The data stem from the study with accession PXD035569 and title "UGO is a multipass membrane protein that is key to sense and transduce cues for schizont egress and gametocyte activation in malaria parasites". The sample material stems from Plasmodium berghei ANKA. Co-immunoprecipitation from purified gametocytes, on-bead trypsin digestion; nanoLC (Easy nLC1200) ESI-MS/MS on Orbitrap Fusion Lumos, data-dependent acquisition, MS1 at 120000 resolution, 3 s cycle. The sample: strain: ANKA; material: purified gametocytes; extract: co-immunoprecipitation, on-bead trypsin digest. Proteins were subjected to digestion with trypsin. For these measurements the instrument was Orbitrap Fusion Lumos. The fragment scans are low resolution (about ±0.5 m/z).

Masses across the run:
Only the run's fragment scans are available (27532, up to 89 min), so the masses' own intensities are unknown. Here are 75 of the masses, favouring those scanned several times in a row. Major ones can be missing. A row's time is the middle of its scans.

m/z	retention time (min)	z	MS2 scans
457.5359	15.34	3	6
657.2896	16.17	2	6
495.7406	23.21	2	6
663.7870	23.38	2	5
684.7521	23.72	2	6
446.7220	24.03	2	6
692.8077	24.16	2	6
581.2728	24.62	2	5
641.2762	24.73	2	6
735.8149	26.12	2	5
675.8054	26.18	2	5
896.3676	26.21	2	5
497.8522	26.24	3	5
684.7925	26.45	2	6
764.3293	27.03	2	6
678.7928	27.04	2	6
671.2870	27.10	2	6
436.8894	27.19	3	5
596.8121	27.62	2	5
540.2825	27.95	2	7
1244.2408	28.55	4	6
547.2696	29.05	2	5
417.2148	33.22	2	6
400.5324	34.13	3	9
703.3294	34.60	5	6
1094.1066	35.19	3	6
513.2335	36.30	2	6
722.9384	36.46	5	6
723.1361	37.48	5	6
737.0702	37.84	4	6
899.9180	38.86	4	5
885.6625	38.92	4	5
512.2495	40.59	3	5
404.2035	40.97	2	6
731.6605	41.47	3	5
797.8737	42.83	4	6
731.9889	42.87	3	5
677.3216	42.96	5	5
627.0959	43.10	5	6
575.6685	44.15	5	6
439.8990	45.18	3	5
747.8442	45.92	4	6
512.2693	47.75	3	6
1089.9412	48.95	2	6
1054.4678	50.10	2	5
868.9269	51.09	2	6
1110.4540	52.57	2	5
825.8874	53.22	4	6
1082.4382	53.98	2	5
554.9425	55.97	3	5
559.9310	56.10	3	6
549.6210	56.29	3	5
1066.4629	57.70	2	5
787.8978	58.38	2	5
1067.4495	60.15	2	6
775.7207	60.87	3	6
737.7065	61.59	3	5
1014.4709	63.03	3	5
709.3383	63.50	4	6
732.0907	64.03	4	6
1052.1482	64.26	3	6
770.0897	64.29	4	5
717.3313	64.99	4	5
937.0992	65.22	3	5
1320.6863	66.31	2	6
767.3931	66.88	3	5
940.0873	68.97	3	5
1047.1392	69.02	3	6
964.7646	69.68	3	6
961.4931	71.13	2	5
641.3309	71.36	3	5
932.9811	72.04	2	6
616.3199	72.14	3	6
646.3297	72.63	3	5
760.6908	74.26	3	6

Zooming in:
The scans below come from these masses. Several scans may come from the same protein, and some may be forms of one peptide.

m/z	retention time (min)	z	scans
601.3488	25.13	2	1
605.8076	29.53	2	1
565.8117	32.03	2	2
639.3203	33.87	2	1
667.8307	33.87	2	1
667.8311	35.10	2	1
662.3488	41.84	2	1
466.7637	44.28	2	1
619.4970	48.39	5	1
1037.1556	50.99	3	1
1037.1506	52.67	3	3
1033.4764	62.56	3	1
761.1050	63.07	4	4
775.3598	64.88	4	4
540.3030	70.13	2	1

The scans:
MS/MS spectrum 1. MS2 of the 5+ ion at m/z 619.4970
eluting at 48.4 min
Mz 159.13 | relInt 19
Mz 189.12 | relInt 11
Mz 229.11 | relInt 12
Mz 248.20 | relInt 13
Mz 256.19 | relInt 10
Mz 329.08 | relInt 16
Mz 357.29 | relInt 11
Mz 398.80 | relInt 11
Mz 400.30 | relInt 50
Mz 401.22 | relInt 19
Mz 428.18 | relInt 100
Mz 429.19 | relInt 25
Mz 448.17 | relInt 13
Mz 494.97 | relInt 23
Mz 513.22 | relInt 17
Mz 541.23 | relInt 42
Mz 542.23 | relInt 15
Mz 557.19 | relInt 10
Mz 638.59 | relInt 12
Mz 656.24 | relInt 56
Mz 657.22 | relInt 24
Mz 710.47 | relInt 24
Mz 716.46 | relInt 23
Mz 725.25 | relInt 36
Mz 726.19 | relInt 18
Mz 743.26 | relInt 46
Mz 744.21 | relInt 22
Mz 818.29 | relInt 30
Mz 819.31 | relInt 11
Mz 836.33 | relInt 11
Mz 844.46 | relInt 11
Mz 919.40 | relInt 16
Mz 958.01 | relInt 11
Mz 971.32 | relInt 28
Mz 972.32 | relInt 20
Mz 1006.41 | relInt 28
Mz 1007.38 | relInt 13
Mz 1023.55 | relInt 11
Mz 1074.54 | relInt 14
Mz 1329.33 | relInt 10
Annotated peaks:
- 248.20: y2
- 448.17: y4
- 836.33: y8
- 329.08: b3
- 428.18: b4
- 541.23: b5
- 656.24: b6
- 743.26: b7
- 1006.41: y9-H2O
- 844.46: y15-H2O^2+
- 725.25: b7-H2O
- 513.22: a5 or y9^2+
- 429.19: b4 isotope
- 542.23: b5 isotope
- 657.22: b6 isotope
- 726.19: b7-H2O isotope
- 744.21: b7 isotope
- 1007.38: y9-H2O isotope
Candidate sequences: {"RDGVLDSVTDQDSKDSTYSM[+57.0215]SSTLSLTK": "very weak", "RDGVLDSVTD[+57.0215]QDSKDSTYSMSSTLSLTK": "very weak", "RDGVLDSVTDQD[+57.0215]SKDSTYSMSSTLSLTK": "very weak", "RDGVLDSVTDQDSKD[+57.0215]STYSMSSTLSLTK": "very weak"}
Too few site-determining ions to place the modification firmly.

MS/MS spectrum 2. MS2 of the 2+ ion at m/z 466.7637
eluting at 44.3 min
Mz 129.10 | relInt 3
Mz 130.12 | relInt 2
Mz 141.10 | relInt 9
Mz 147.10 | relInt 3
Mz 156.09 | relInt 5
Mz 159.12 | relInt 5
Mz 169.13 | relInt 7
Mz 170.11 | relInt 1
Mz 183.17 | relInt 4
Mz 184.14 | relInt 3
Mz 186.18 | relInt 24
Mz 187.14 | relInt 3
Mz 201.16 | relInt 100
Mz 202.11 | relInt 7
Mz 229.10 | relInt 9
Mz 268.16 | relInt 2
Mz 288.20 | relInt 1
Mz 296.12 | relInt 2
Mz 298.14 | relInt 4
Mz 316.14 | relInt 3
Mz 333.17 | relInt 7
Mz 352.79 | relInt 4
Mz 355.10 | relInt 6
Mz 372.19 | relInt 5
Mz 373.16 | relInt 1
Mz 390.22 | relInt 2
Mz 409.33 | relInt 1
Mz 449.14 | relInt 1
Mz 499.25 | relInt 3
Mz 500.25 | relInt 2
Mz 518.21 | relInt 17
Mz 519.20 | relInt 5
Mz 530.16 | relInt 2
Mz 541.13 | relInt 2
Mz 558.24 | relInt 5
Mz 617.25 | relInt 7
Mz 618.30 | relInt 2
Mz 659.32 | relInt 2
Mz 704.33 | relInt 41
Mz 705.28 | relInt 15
Annotated peaks:
- 147.10: y1
- 333.17: y2
- 518.21: y3
- 704.33: y5
- 352.79: y5^2+
- 229.10: b2
- 129.10: y1-H2O
- 298.14: b3-H2O
- 201.16: a2
- 159.12: immonium W
- 519.20: y3 isotope
- 705.28: y5 isotope
Candidate sequences: {"DISVK[+57.0215]WK": "weak", "DISVKWK[+57.0215]": "very weak"}
Too few site-determining ions to place the modification firmly.

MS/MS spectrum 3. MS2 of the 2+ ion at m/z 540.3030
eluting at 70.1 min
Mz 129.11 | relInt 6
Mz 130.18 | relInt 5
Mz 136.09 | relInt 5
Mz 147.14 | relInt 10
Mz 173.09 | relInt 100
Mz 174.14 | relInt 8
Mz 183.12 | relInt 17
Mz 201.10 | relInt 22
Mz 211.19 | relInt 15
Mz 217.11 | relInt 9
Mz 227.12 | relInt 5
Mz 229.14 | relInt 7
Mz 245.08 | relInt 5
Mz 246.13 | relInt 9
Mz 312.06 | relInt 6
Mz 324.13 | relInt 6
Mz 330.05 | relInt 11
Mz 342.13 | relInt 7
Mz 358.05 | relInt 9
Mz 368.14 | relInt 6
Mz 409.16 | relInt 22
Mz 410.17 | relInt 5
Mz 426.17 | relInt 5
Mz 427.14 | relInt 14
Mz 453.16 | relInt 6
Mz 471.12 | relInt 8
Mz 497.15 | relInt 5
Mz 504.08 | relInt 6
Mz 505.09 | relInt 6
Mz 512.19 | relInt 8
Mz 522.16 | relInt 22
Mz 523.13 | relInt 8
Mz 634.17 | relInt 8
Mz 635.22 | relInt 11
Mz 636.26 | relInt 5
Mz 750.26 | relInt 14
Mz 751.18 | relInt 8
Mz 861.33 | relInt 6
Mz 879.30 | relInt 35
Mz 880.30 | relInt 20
Annotated peaks:
- 147.14: y1
- 246.13: y2
- 409.16: y3
- 522.16: y4
- 635.22: y5
- 750.26: y6
- 879.30: y7
- 201.10: b2
- 330.05: b3
- 129.11: y1-H2O
- 229.14: y2-NH3
- 861.33: y7-H2O
- 183.12: b2-H2O
- 312.06: b3-H2O
- 427.14: b4-H2O
- 173.09: a2
- 136.09: immonium Y
- 410.17: y3 isotope
- 523.13: y4 isotope
- 636.26: y5 isotope
- 751.18: y6 isotope
- 880.30: y7 isotope
Candidate sequences: {"SLEDLLYVK": "very strong"}
From: V-type proton ATPase subunit (PBANKA_1328100, A0A509AWV7)

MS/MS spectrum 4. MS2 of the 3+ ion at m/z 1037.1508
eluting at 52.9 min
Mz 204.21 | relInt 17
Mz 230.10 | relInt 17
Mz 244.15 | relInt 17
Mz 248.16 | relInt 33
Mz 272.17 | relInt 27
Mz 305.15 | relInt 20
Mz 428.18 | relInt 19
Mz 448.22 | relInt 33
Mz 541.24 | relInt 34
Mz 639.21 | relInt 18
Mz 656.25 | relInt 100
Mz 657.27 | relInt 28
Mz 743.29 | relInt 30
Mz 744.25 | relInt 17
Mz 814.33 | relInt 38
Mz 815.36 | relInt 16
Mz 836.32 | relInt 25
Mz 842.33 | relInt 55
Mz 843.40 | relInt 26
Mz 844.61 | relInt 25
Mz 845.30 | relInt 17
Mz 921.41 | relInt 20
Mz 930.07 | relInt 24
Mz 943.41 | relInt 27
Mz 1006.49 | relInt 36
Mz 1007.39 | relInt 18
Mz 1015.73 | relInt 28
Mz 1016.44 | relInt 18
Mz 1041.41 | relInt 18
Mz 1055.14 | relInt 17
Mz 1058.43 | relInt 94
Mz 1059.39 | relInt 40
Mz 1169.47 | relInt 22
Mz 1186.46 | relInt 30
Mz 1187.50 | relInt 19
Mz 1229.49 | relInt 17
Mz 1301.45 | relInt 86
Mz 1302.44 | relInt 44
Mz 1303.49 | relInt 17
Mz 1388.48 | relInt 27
Annotated peaks:
- 248.16: y2
- 448.22: y4
- 836.32: y8
- 272.17: b2
- 428.18: b4
- 541.24: b5
- 656.25: b6
- 743.29: b7
- 842.33: b8
- 943.41: b9
- 1058.43: b10
- 1186.46: b11
- 1301.45: b12
- 1388.48: b13
- 845.30: b15^2+
- 230.10: y2-H2O
- 639.21: b6-NH3
- 1041.41: b10-NH3
- 1169.47: b11-NH3
- 930.07: b17-H2O^2+
- 1055.14: b19-H2O^2+
- 244.15: a2
- 814.33: a8
- 657.27: b6 isotope
- 744.25: b7 isotope
- 843.40: b8 isotope
- 1059.39: b10 isotope
- 1187.50: b11 isotope
- 1302.44: b12 isotope
Candidate sequences: {"RDGVLDSVTDQDSKD[+57.0215]STYSM[+15.9949]SSTLSLTK": "very weak", "RDGVLDSVTDQDSK[+57.0215]DSTYSM[+15.9949]SSTLSLTK": "very weak"}
Too few site-determining ions to place the modification firmly.

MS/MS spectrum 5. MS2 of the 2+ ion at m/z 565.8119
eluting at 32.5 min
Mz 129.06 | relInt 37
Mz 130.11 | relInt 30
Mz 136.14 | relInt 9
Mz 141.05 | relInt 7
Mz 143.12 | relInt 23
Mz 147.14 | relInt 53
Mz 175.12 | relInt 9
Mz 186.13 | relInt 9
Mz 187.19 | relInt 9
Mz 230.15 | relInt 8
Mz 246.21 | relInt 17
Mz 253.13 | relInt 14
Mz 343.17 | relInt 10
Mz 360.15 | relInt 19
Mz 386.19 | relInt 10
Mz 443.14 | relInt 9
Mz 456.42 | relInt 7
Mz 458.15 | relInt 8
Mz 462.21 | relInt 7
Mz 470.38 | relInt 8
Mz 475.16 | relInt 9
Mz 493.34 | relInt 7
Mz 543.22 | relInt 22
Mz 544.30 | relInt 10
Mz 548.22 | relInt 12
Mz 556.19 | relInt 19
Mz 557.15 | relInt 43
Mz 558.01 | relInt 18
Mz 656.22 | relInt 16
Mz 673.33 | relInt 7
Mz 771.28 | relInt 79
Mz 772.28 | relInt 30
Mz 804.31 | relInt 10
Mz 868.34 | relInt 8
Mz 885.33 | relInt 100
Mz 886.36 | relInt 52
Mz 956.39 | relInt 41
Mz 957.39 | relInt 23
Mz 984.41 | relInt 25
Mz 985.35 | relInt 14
Annotated peaks:
- 147.14: y1
- 246.21: y2
- 360.15: y3
- 475.16: y4
- 543.22: b4
- 656.22: b5
- 771.28: b6
- 386.19: b6^2+
- 885.33: b7
- 443.14: b7^2+
- 984.41: b8
- 129.06: y1-H2O
- 343.17: y3-NH3
- 458.15: y4-NH3
- 253.13: b2-NH3
- 868.34: b7-NH3
- 956.39: a8
- 557.15: parent-H2O^2+
- 544.30: b4 isotope
- 772.28: b6 isotope
- 886.36: b7 isotope
- 985.35: b8 isotope
Candidate sequences: {"LRSE[+57.0215]IDNVK": "weak", "[+57.0215]-LRSEIDNVK": "very weak"}
Too few site-determining ions to place the modification firmly.
From: Keratin, type II cytoskeletal 1 (KRT1, P04264, Homo sapiens) (or a close relative), a common contaminant, if the peptide is right

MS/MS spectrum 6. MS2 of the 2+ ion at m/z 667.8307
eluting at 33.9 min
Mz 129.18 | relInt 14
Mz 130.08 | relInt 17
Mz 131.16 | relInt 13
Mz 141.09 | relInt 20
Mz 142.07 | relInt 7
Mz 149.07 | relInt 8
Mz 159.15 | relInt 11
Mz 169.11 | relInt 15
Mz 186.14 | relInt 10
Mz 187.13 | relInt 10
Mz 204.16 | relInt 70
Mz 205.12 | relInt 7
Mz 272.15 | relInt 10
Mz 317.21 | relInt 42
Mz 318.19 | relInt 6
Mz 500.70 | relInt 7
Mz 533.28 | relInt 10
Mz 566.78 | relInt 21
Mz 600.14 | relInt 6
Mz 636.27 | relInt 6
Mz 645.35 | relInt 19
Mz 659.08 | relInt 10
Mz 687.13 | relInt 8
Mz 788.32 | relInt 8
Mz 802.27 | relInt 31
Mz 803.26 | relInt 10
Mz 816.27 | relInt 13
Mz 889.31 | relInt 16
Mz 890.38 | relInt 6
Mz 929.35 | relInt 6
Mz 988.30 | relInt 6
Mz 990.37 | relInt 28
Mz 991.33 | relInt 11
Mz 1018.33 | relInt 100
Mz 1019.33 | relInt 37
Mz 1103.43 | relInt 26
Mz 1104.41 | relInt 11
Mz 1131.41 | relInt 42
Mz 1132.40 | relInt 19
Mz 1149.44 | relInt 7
Annotated peaks: no assignments
Candidate sequences: no confident match

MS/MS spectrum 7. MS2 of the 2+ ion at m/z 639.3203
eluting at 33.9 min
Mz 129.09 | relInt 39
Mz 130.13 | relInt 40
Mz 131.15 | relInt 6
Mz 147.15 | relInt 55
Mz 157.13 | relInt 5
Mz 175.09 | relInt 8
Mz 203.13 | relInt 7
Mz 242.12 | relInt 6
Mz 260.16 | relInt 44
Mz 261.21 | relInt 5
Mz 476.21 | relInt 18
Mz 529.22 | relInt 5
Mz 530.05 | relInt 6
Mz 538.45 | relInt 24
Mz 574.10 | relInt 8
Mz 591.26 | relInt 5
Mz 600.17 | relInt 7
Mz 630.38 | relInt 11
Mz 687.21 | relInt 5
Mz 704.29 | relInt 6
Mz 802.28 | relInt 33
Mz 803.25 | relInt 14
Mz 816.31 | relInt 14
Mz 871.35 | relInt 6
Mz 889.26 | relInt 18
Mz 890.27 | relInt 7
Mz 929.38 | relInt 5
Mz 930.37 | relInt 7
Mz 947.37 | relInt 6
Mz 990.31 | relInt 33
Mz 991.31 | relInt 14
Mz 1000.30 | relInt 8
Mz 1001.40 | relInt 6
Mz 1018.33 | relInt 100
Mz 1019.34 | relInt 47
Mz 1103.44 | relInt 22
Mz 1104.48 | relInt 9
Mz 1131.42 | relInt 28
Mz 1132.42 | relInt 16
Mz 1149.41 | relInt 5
Annotated peaks:
- 147.15: y1
- 260.16: y2
- 476.21: y4
- 591.26: y5
- 704.29: y6
- 947.37: y8
- 538.45: y9^2+
- 203.13: b2
- 802.28: b7
- 889.26: b8
- 1018.33: b9
- 1131.42: b10
- 129.09: y1-H2O
- 242.12: y2-H2O
- 929.38: y8-H2O
- 930.37: y8-NH3
- 529.22: y9-H2O^2+
- 871.35: b8-H2O
- 1000.30: b9-H2O
- 175.09: a2
- 1103.44: a10
- 630.38: parent-H2O^2+
- 803.25: b7 isotope
- 890.27: b8 isotope
- 1019.34: b9 isotope
- 1132.42: b10 isotope
Candidate sequences: {"SDQSRLDSELK": "very strong"}
From: Keratin, type II cytoskeletal 1 (KRT1, P04264, Homo sapiens) (or a close relative), a common contaminant

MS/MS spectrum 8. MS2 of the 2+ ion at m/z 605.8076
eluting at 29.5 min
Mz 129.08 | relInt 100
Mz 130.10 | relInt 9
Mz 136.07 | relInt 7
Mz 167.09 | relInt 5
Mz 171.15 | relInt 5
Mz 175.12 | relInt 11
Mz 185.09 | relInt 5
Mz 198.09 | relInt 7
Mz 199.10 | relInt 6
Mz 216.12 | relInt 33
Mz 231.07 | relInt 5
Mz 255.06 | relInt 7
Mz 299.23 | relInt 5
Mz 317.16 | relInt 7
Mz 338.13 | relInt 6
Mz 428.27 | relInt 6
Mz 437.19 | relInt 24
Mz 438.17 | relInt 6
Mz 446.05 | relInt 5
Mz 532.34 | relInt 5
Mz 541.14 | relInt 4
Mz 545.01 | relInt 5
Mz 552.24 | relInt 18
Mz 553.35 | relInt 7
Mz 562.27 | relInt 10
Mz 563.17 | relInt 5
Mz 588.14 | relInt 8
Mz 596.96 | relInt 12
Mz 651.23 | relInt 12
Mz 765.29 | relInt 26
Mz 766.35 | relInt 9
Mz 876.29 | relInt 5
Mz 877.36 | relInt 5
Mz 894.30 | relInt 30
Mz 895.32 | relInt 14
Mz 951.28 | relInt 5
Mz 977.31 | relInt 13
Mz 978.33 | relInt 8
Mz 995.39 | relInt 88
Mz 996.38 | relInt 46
Annotated peaks:
- 175.12: y1
- 338.13: y2
- 437.19: y3
- 552.24: y4
- 651.23: y5
- 765.29: y6
- 894.30: y7
- 995.39: y8
- 562.27: y9^2+
- 216.12: b2
- 317.16: b3
- 446.05: b4
- 876.29: y7-H2O
- 198.09: b2-H2O
- 299.23: b3-H2O
- 596.96: parent-H2O^2+
- 136.07: immonium Y
- 438.17: y3 isotope
- 553.35: y4 isotope
- 766.35: y6 isotope
- 895.32: y7 isotope
- 996.38: y8 isotope
Candidate sequences: {"SKTENVDVYR": "very strong"}
From: P-type sodium-transporting ATPase4 (PBANKA_0610400, A0A509AJJ3)

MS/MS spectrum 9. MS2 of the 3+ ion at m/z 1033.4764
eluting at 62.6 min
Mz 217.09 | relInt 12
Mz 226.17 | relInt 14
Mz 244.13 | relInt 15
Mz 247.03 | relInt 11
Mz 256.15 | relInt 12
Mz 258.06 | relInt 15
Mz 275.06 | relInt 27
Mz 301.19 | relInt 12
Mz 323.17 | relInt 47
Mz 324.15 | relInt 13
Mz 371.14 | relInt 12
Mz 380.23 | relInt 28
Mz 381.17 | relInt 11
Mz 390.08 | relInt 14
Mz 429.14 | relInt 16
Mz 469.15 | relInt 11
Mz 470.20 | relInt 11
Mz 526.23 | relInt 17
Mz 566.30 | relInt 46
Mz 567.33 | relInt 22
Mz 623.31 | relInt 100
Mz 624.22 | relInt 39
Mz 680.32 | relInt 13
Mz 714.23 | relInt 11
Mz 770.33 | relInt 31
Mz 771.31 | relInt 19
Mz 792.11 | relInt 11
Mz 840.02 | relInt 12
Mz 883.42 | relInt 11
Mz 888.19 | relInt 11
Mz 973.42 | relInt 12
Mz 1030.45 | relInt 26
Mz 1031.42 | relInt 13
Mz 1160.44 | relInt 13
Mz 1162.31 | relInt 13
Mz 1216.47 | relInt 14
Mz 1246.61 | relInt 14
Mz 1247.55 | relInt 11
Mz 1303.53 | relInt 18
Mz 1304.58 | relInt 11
Annotated peaks:
- 244.13: y2
- 429.14: y3
- 526.23: y4
- 623.31: y5
- 770.33: y6
- 883.42: y7
- 1030.45: y8
- 1216.47: y10
- 1303.53: y11
- 275.06: b2
- 792.11: b7
- 1162.31: b10
- 247.03: a2
- 624.22: y5 isotope
- 771.31: y6 isotope
- 1031.42: y8 isotope
- 1304.58: y11 isotope
Candidate sequences: {"NC[+57.0215]GGDC[+57.0215]KPC[+57.0215]IC[+57.0215]TGSEVSSVFIFPPK[+57.0215]PK": "weak"}

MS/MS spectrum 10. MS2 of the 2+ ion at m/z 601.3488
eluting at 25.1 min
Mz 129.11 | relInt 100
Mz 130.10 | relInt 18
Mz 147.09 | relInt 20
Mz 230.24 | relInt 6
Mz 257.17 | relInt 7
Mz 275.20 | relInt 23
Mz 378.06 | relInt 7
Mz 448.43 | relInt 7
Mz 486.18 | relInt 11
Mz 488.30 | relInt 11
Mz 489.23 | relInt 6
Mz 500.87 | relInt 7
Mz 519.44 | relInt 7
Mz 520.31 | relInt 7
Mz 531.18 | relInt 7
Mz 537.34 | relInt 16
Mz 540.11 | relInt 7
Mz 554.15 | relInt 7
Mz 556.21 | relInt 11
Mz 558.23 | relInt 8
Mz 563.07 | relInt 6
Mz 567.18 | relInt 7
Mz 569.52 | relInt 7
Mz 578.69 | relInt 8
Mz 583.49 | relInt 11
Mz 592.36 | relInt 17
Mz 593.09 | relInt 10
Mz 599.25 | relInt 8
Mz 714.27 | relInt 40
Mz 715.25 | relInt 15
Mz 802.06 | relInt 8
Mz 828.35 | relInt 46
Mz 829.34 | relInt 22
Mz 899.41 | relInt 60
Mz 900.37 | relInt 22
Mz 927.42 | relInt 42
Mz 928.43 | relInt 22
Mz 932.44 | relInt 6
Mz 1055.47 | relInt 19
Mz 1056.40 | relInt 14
Annotated peaks:
- 147.09: y1
- 275.20: y2
- 488.30: y4
- 932.44: y8
- 486.18: b4
- 599.25: b5
- 714.27: b6
- 828.35: b7
- 927.42: b8
- 1055.47: b9
- 129.11: y1-H2O
- 257.17: y2-H2O
- 899.41: a8
- 592.36: parent-H2O^2+
- 593.09: parent-NH3^2+
- 715.25: b6 isotope
- 829.34: b7 isotope
- 928.43: b8 isotope
- 1056.40: b9 isotope
Candidate sequences: {"LRSEIDNVKK": "very strong"}
From: Keratin, type II cytoskeletal 1 (KRT1, P04264, Homo sapiens) (or a close relative), a common contaminant

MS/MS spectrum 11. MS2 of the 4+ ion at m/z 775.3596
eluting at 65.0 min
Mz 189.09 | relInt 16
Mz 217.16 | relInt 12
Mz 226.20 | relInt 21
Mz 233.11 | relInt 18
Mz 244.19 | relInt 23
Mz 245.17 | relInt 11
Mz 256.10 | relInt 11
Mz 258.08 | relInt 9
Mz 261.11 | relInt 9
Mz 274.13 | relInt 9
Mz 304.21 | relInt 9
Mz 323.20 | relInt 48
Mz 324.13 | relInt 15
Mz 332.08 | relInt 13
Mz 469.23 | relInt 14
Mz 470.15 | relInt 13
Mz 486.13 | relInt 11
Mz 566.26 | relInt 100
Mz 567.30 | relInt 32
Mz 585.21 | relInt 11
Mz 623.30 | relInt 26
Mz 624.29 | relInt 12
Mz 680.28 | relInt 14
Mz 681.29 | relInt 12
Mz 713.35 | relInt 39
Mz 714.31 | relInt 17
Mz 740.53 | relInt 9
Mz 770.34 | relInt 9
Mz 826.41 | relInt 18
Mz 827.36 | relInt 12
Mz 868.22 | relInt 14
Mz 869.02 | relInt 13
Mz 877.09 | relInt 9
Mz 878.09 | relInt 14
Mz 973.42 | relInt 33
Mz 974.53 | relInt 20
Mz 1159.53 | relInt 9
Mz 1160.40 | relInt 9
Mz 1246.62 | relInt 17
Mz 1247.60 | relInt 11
Annotated peaks:
- 244.19: y2
- 469.23: y4
- 566.26: y5
- 713.35: y6
- 826.41: y7
- 973.42: y8
- 1159.53: y10
- 1246.62: y11
- 332.08: b2
- 877.09: b15^2+
- 868.22: b15-H2O^2+
- 567.30: y5 isotope
- 714.31: y6 isotope
- 827.36: y7 isotope
- 974.53: y8 isotope
- 1247.60: y11 isotope
Candidate sequences: {"[+57.0215]-NC[+57.0215]GGDC[+57.0215]KPC[+57.0215]IC[+57.0215]TGSEVSSVFIFPPKPK": "very weak", "NC[+57.0215]GGDC[+57.0215]KPC[+57.0215]IC[+57.0215]TGSE[+57.0215]VSSVFIFPPKPK": "very weak", "NC[+57.0215]GGDC[+57.0215]K[+57.0215]PC[+57.0215]IC[+57.0215]TGSEVSSVFIFPPKPK": "very weak", "NC[+57.0215]GGD[+57.0215]C[+57.0215]KPC[+57.0215]IC[+57.0215]TGSEVSSVFIFPPKPK": "very weak"}
Too few site-determining ions to place the modification firmly.

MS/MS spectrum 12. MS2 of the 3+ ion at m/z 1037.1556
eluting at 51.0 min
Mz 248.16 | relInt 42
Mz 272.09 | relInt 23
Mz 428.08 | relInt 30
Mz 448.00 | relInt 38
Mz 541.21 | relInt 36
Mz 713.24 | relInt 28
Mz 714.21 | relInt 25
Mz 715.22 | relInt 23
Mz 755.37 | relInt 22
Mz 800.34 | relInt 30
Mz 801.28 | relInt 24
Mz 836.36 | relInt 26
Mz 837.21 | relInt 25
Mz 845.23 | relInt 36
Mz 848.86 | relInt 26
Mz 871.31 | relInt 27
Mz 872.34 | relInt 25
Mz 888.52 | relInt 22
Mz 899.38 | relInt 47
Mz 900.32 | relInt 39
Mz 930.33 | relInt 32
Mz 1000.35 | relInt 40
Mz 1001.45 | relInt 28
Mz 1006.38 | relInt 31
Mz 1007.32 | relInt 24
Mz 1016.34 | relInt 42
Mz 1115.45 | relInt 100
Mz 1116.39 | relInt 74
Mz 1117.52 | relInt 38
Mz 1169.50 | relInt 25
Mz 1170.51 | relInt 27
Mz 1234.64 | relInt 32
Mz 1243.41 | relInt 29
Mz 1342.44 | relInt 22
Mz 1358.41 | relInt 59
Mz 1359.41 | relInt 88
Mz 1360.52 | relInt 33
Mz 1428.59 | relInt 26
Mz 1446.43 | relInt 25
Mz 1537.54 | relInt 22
Annotated peaks:
- 248.16: y2
- 448.00: y4
- 836.36: y8
- 272.09: b2
- 428.08: b4
- 541.21: b5
- 713.24: b6
- 800.34: b7
- 899.38: b8
- 1000.35: b9
- 1115.45: b10
- 1243.41: b11
- 1358.41: b12
- 845.23: b15^2+
- 888.52: b16^2+
- 1428.59: b13-NH3
- 871.31: a8
- 1001.45: b9 isotope
- 1116.39: b10 isotope
Candidate sequences: {"RDGVLD[+57.0215]SVTDQDSKDSTYSM[+15.9949]SSTLSLTK": "strong"}

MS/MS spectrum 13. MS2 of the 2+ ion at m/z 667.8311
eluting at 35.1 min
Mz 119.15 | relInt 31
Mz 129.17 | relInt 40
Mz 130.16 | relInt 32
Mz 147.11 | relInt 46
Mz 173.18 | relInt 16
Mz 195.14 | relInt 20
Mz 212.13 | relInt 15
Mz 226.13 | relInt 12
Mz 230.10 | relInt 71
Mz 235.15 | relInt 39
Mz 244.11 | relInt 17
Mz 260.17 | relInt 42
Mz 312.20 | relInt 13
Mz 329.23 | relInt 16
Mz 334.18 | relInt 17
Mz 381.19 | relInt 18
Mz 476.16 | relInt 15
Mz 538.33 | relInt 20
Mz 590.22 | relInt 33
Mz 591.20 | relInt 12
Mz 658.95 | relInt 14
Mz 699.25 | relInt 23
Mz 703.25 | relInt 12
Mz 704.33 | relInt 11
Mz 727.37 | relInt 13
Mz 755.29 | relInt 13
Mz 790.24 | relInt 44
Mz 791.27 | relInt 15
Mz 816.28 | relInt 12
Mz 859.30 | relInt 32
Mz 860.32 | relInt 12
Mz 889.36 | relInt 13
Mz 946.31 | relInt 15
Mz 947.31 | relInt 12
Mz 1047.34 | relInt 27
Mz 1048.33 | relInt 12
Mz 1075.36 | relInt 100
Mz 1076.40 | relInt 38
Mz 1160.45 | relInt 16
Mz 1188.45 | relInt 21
Compared with scan 7, the neutral mass is about 57.02 Da heavier. Shared peaks include that scan's y1, y2, y4, y5 and y6. Shifted by that mass: scan 7's b7 to 859.30, b8 to 946.31, b10 to 1188.45.
Annotated peaks:
- 147.11: y1
- 260.17: y2
- 476.16: y4
- 591.20: y5
- 704.33: y6
- 859.30: b7
- 946.31: b8
- 1188.45: b10
- 1047.34: a9
- 1160.45: a10
- 538.33: y9^2+ or b9^2+
- 1075.36: b9 or y9
- 658.95: parent-H2O^2+
Candidate sequences: {"SD[+57.0215]QSRLDSELK": "weak", "[+57.0215]-SDQSRLDSELK": "very weak"}
Too few site-determining ions to place the modification firmly.
From: Keratin, type II cytoskeletal 1 (KRT1, P04264, Homo sapiens) (or a close relative), a common contaminant, if the peptide is right

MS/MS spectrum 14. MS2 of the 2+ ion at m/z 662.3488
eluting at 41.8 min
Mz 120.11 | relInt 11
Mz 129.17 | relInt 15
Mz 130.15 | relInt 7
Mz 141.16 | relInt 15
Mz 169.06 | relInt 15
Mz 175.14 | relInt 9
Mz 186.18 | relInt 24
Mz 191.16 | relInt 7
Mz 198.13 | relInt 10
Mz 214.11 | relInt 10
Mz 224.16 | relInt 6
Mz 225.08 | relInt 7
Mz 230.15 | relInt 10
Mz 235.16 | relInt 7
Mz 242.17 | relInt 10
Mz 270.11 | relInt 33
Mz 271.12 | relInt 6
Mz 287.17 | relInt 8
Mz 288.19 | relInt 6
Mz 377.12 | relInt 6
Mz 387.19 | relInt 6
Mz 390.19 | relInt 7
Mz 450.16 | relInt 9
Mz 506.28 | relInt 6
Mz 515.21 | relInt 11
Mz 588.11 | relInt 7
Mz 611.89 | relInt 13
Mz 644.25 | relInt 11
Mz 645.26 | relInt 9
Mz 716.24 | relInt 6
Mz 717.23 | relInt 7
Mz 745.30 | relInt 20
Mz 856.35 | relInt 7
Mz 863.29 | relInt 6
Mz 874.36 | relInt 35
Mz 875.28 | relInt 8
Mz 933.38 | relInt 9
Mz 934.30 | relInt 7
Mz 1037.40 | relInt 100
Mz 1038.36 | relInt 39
Annotated peaks:
- 175.14: y1
- 515.21: y4
- 644.25: y5
- 745.30: y6
- 874.36: y7
- 1037.40: y8
- 611.89: y9^2+
- 287.17: b2
- 450.16: b3
- 270.11: y2-H2O
- 856.35: y7-H2O
- 875.28: y7 isotope
- 1038.36: y8 isotope
Candidate sequences: {"TK[+57.0215]YETELNLR": "moderate", "[+57.0215]-TKYETELNLR": "very weak"}
Too few site-determining ions to place the modification firmly.
From: Keratin, type I cytoskeletal 14 (KRT14, P02533, Homo sapiens) (or a close relative), a common contaminant

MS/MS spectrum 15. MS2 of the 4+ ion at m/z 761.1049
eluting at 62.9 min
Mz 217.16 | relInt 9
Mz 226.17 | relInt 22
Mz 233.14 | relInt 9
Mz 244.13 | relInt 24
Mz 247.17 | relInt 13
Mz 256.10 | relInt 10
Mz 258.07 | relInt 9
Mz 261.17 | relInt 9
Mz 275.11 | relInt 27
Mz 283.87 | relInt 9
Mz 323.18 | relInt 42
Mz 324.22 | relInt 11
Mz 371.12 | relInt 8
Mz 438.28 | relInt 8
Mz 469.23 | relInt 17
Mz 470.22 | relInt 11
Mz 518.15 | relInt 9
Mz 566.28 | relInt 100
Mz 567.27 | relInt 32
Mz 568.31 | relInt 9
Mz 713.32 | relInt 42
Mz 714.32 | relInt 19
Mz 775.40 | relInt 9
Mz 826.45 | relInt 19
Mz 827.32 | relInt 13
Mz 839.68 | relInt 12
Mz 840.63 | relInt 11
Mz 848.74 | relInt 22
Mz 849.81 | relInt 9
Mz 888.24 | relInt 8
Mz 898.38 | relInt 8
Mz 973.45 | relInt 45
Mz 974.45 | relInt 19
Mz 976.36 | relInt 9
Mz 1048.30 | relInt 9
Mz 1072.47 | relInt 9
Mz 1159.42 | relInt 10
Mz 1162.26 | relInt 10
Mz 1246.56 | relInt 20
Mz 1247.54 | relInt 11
Annotated peaks:
- 244.13: y2
- 469.23: y4
- 566.28: y5
- 283.87: y5^2+
- 713.32: y6
- 826.45: y7
- 973.45: y8
- 1072.47: y9
- 1159.42: y10
- 1246.56: y11
- 275.11: b2
- 1162.26: b10
- 848.74: b15^2+
- 898.38: b16^2+
- 258.07: b2-NH3
- 371.12: b4-H2O
- 775.40: b14-H2O^2+
- 839.68: b15-H2O^2+
- 976.36: b18-H2O^2+ or y26^3+
- 567.27: y5 isotope
- 714.32: y6 isotope
- 827.32: y7 isotope
- 974.45: y8 isotope
- 1247.54: y11 isotope
Candidate sequences: {"NC[+57.0215]GGDC[+57.0215]KPC[+57.0215]IC[+57.0215]TGSEVSSVFIFPPKPK": "very strong"}

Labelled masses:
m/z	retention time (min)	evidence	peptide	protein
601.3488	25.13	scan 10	LRSEIDNVKK	KRT1 of Homo sapiens (or a close relative), a contaminant
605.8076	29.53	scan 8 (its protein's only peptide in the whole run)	SKTENVDVYR	P-type sodium-transporting ATPase4 (A0A509AJJ3) (rests on one peptide)
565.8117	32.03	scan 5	LRSE[+57.0215]IDNVK (uncertain)	KRT1 of Homo sapiens (or a close relative), a contaminant, if the peptide is right
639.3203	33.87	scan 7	SDQSRLDSELK	KRT1 of Homo sapiens (or a close relative), a contaminant
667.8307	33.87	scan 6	unlabelled	-
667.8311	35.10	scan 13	SD[+57.0215]QSRLDSELK (uncertain)	KRT1 of Homo sapiens (or a close relative), a contaminant, if the peptide is right
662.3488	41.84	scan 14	TK[+57.0215]YETELNLR (site uncertain)	KRT14 of Homo sapiens (or a close relative), a contaminant
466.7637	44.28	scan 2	DISVK[+57.0215]WK (only a guess)	-
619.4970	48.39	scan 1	RDGVLDSVTDQDSKDSTYSM[+57.0215]SSTLSLTK (only a guess)	-
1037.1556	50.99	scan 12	RDGVLD[+57.0215]SVTDQDSKDSTYSM[+15.9949]SSTLSLTK	-
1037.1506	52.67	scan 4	RDGVLDSVTDQDSKD[+57.0215]STYSM[+15.9949]SSTLSLTK (only a guess)	-
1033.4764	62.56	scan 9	NC[+57.0215]GGDC[+57.0215]KPC[+57.0215]IC[+57.0215]TGSEVSSVFIFPPK[+57.0215]PK (only a guess)	-
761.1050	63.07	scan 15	NC[+57.0215]GGDC[+57.0215]KPC[+57.0215]IC[+57.0215]TGSEVSSVFIFPPKPK	-
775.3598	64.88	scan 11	[+57.0215]-NC[+57.0215]GGDC[+57.0215]KPC[+57.0215]IC[+57.0215]TGSEVSSVFIFPPKPK (only a guess)	-
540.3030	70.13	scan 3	SLEDLLYVK	V-type proton ATPase subunit (A0A509AWV7)

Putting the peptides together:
- Scans 7 and 10: 2 peptides of Keratin, type II cytoskeletal 1 (KRT1, P04264, Homo sapiens), a common contaminant. These scans cover residues 247-257 and 408-417 of its 644 residues. Scans 5 and 13 may belong here too.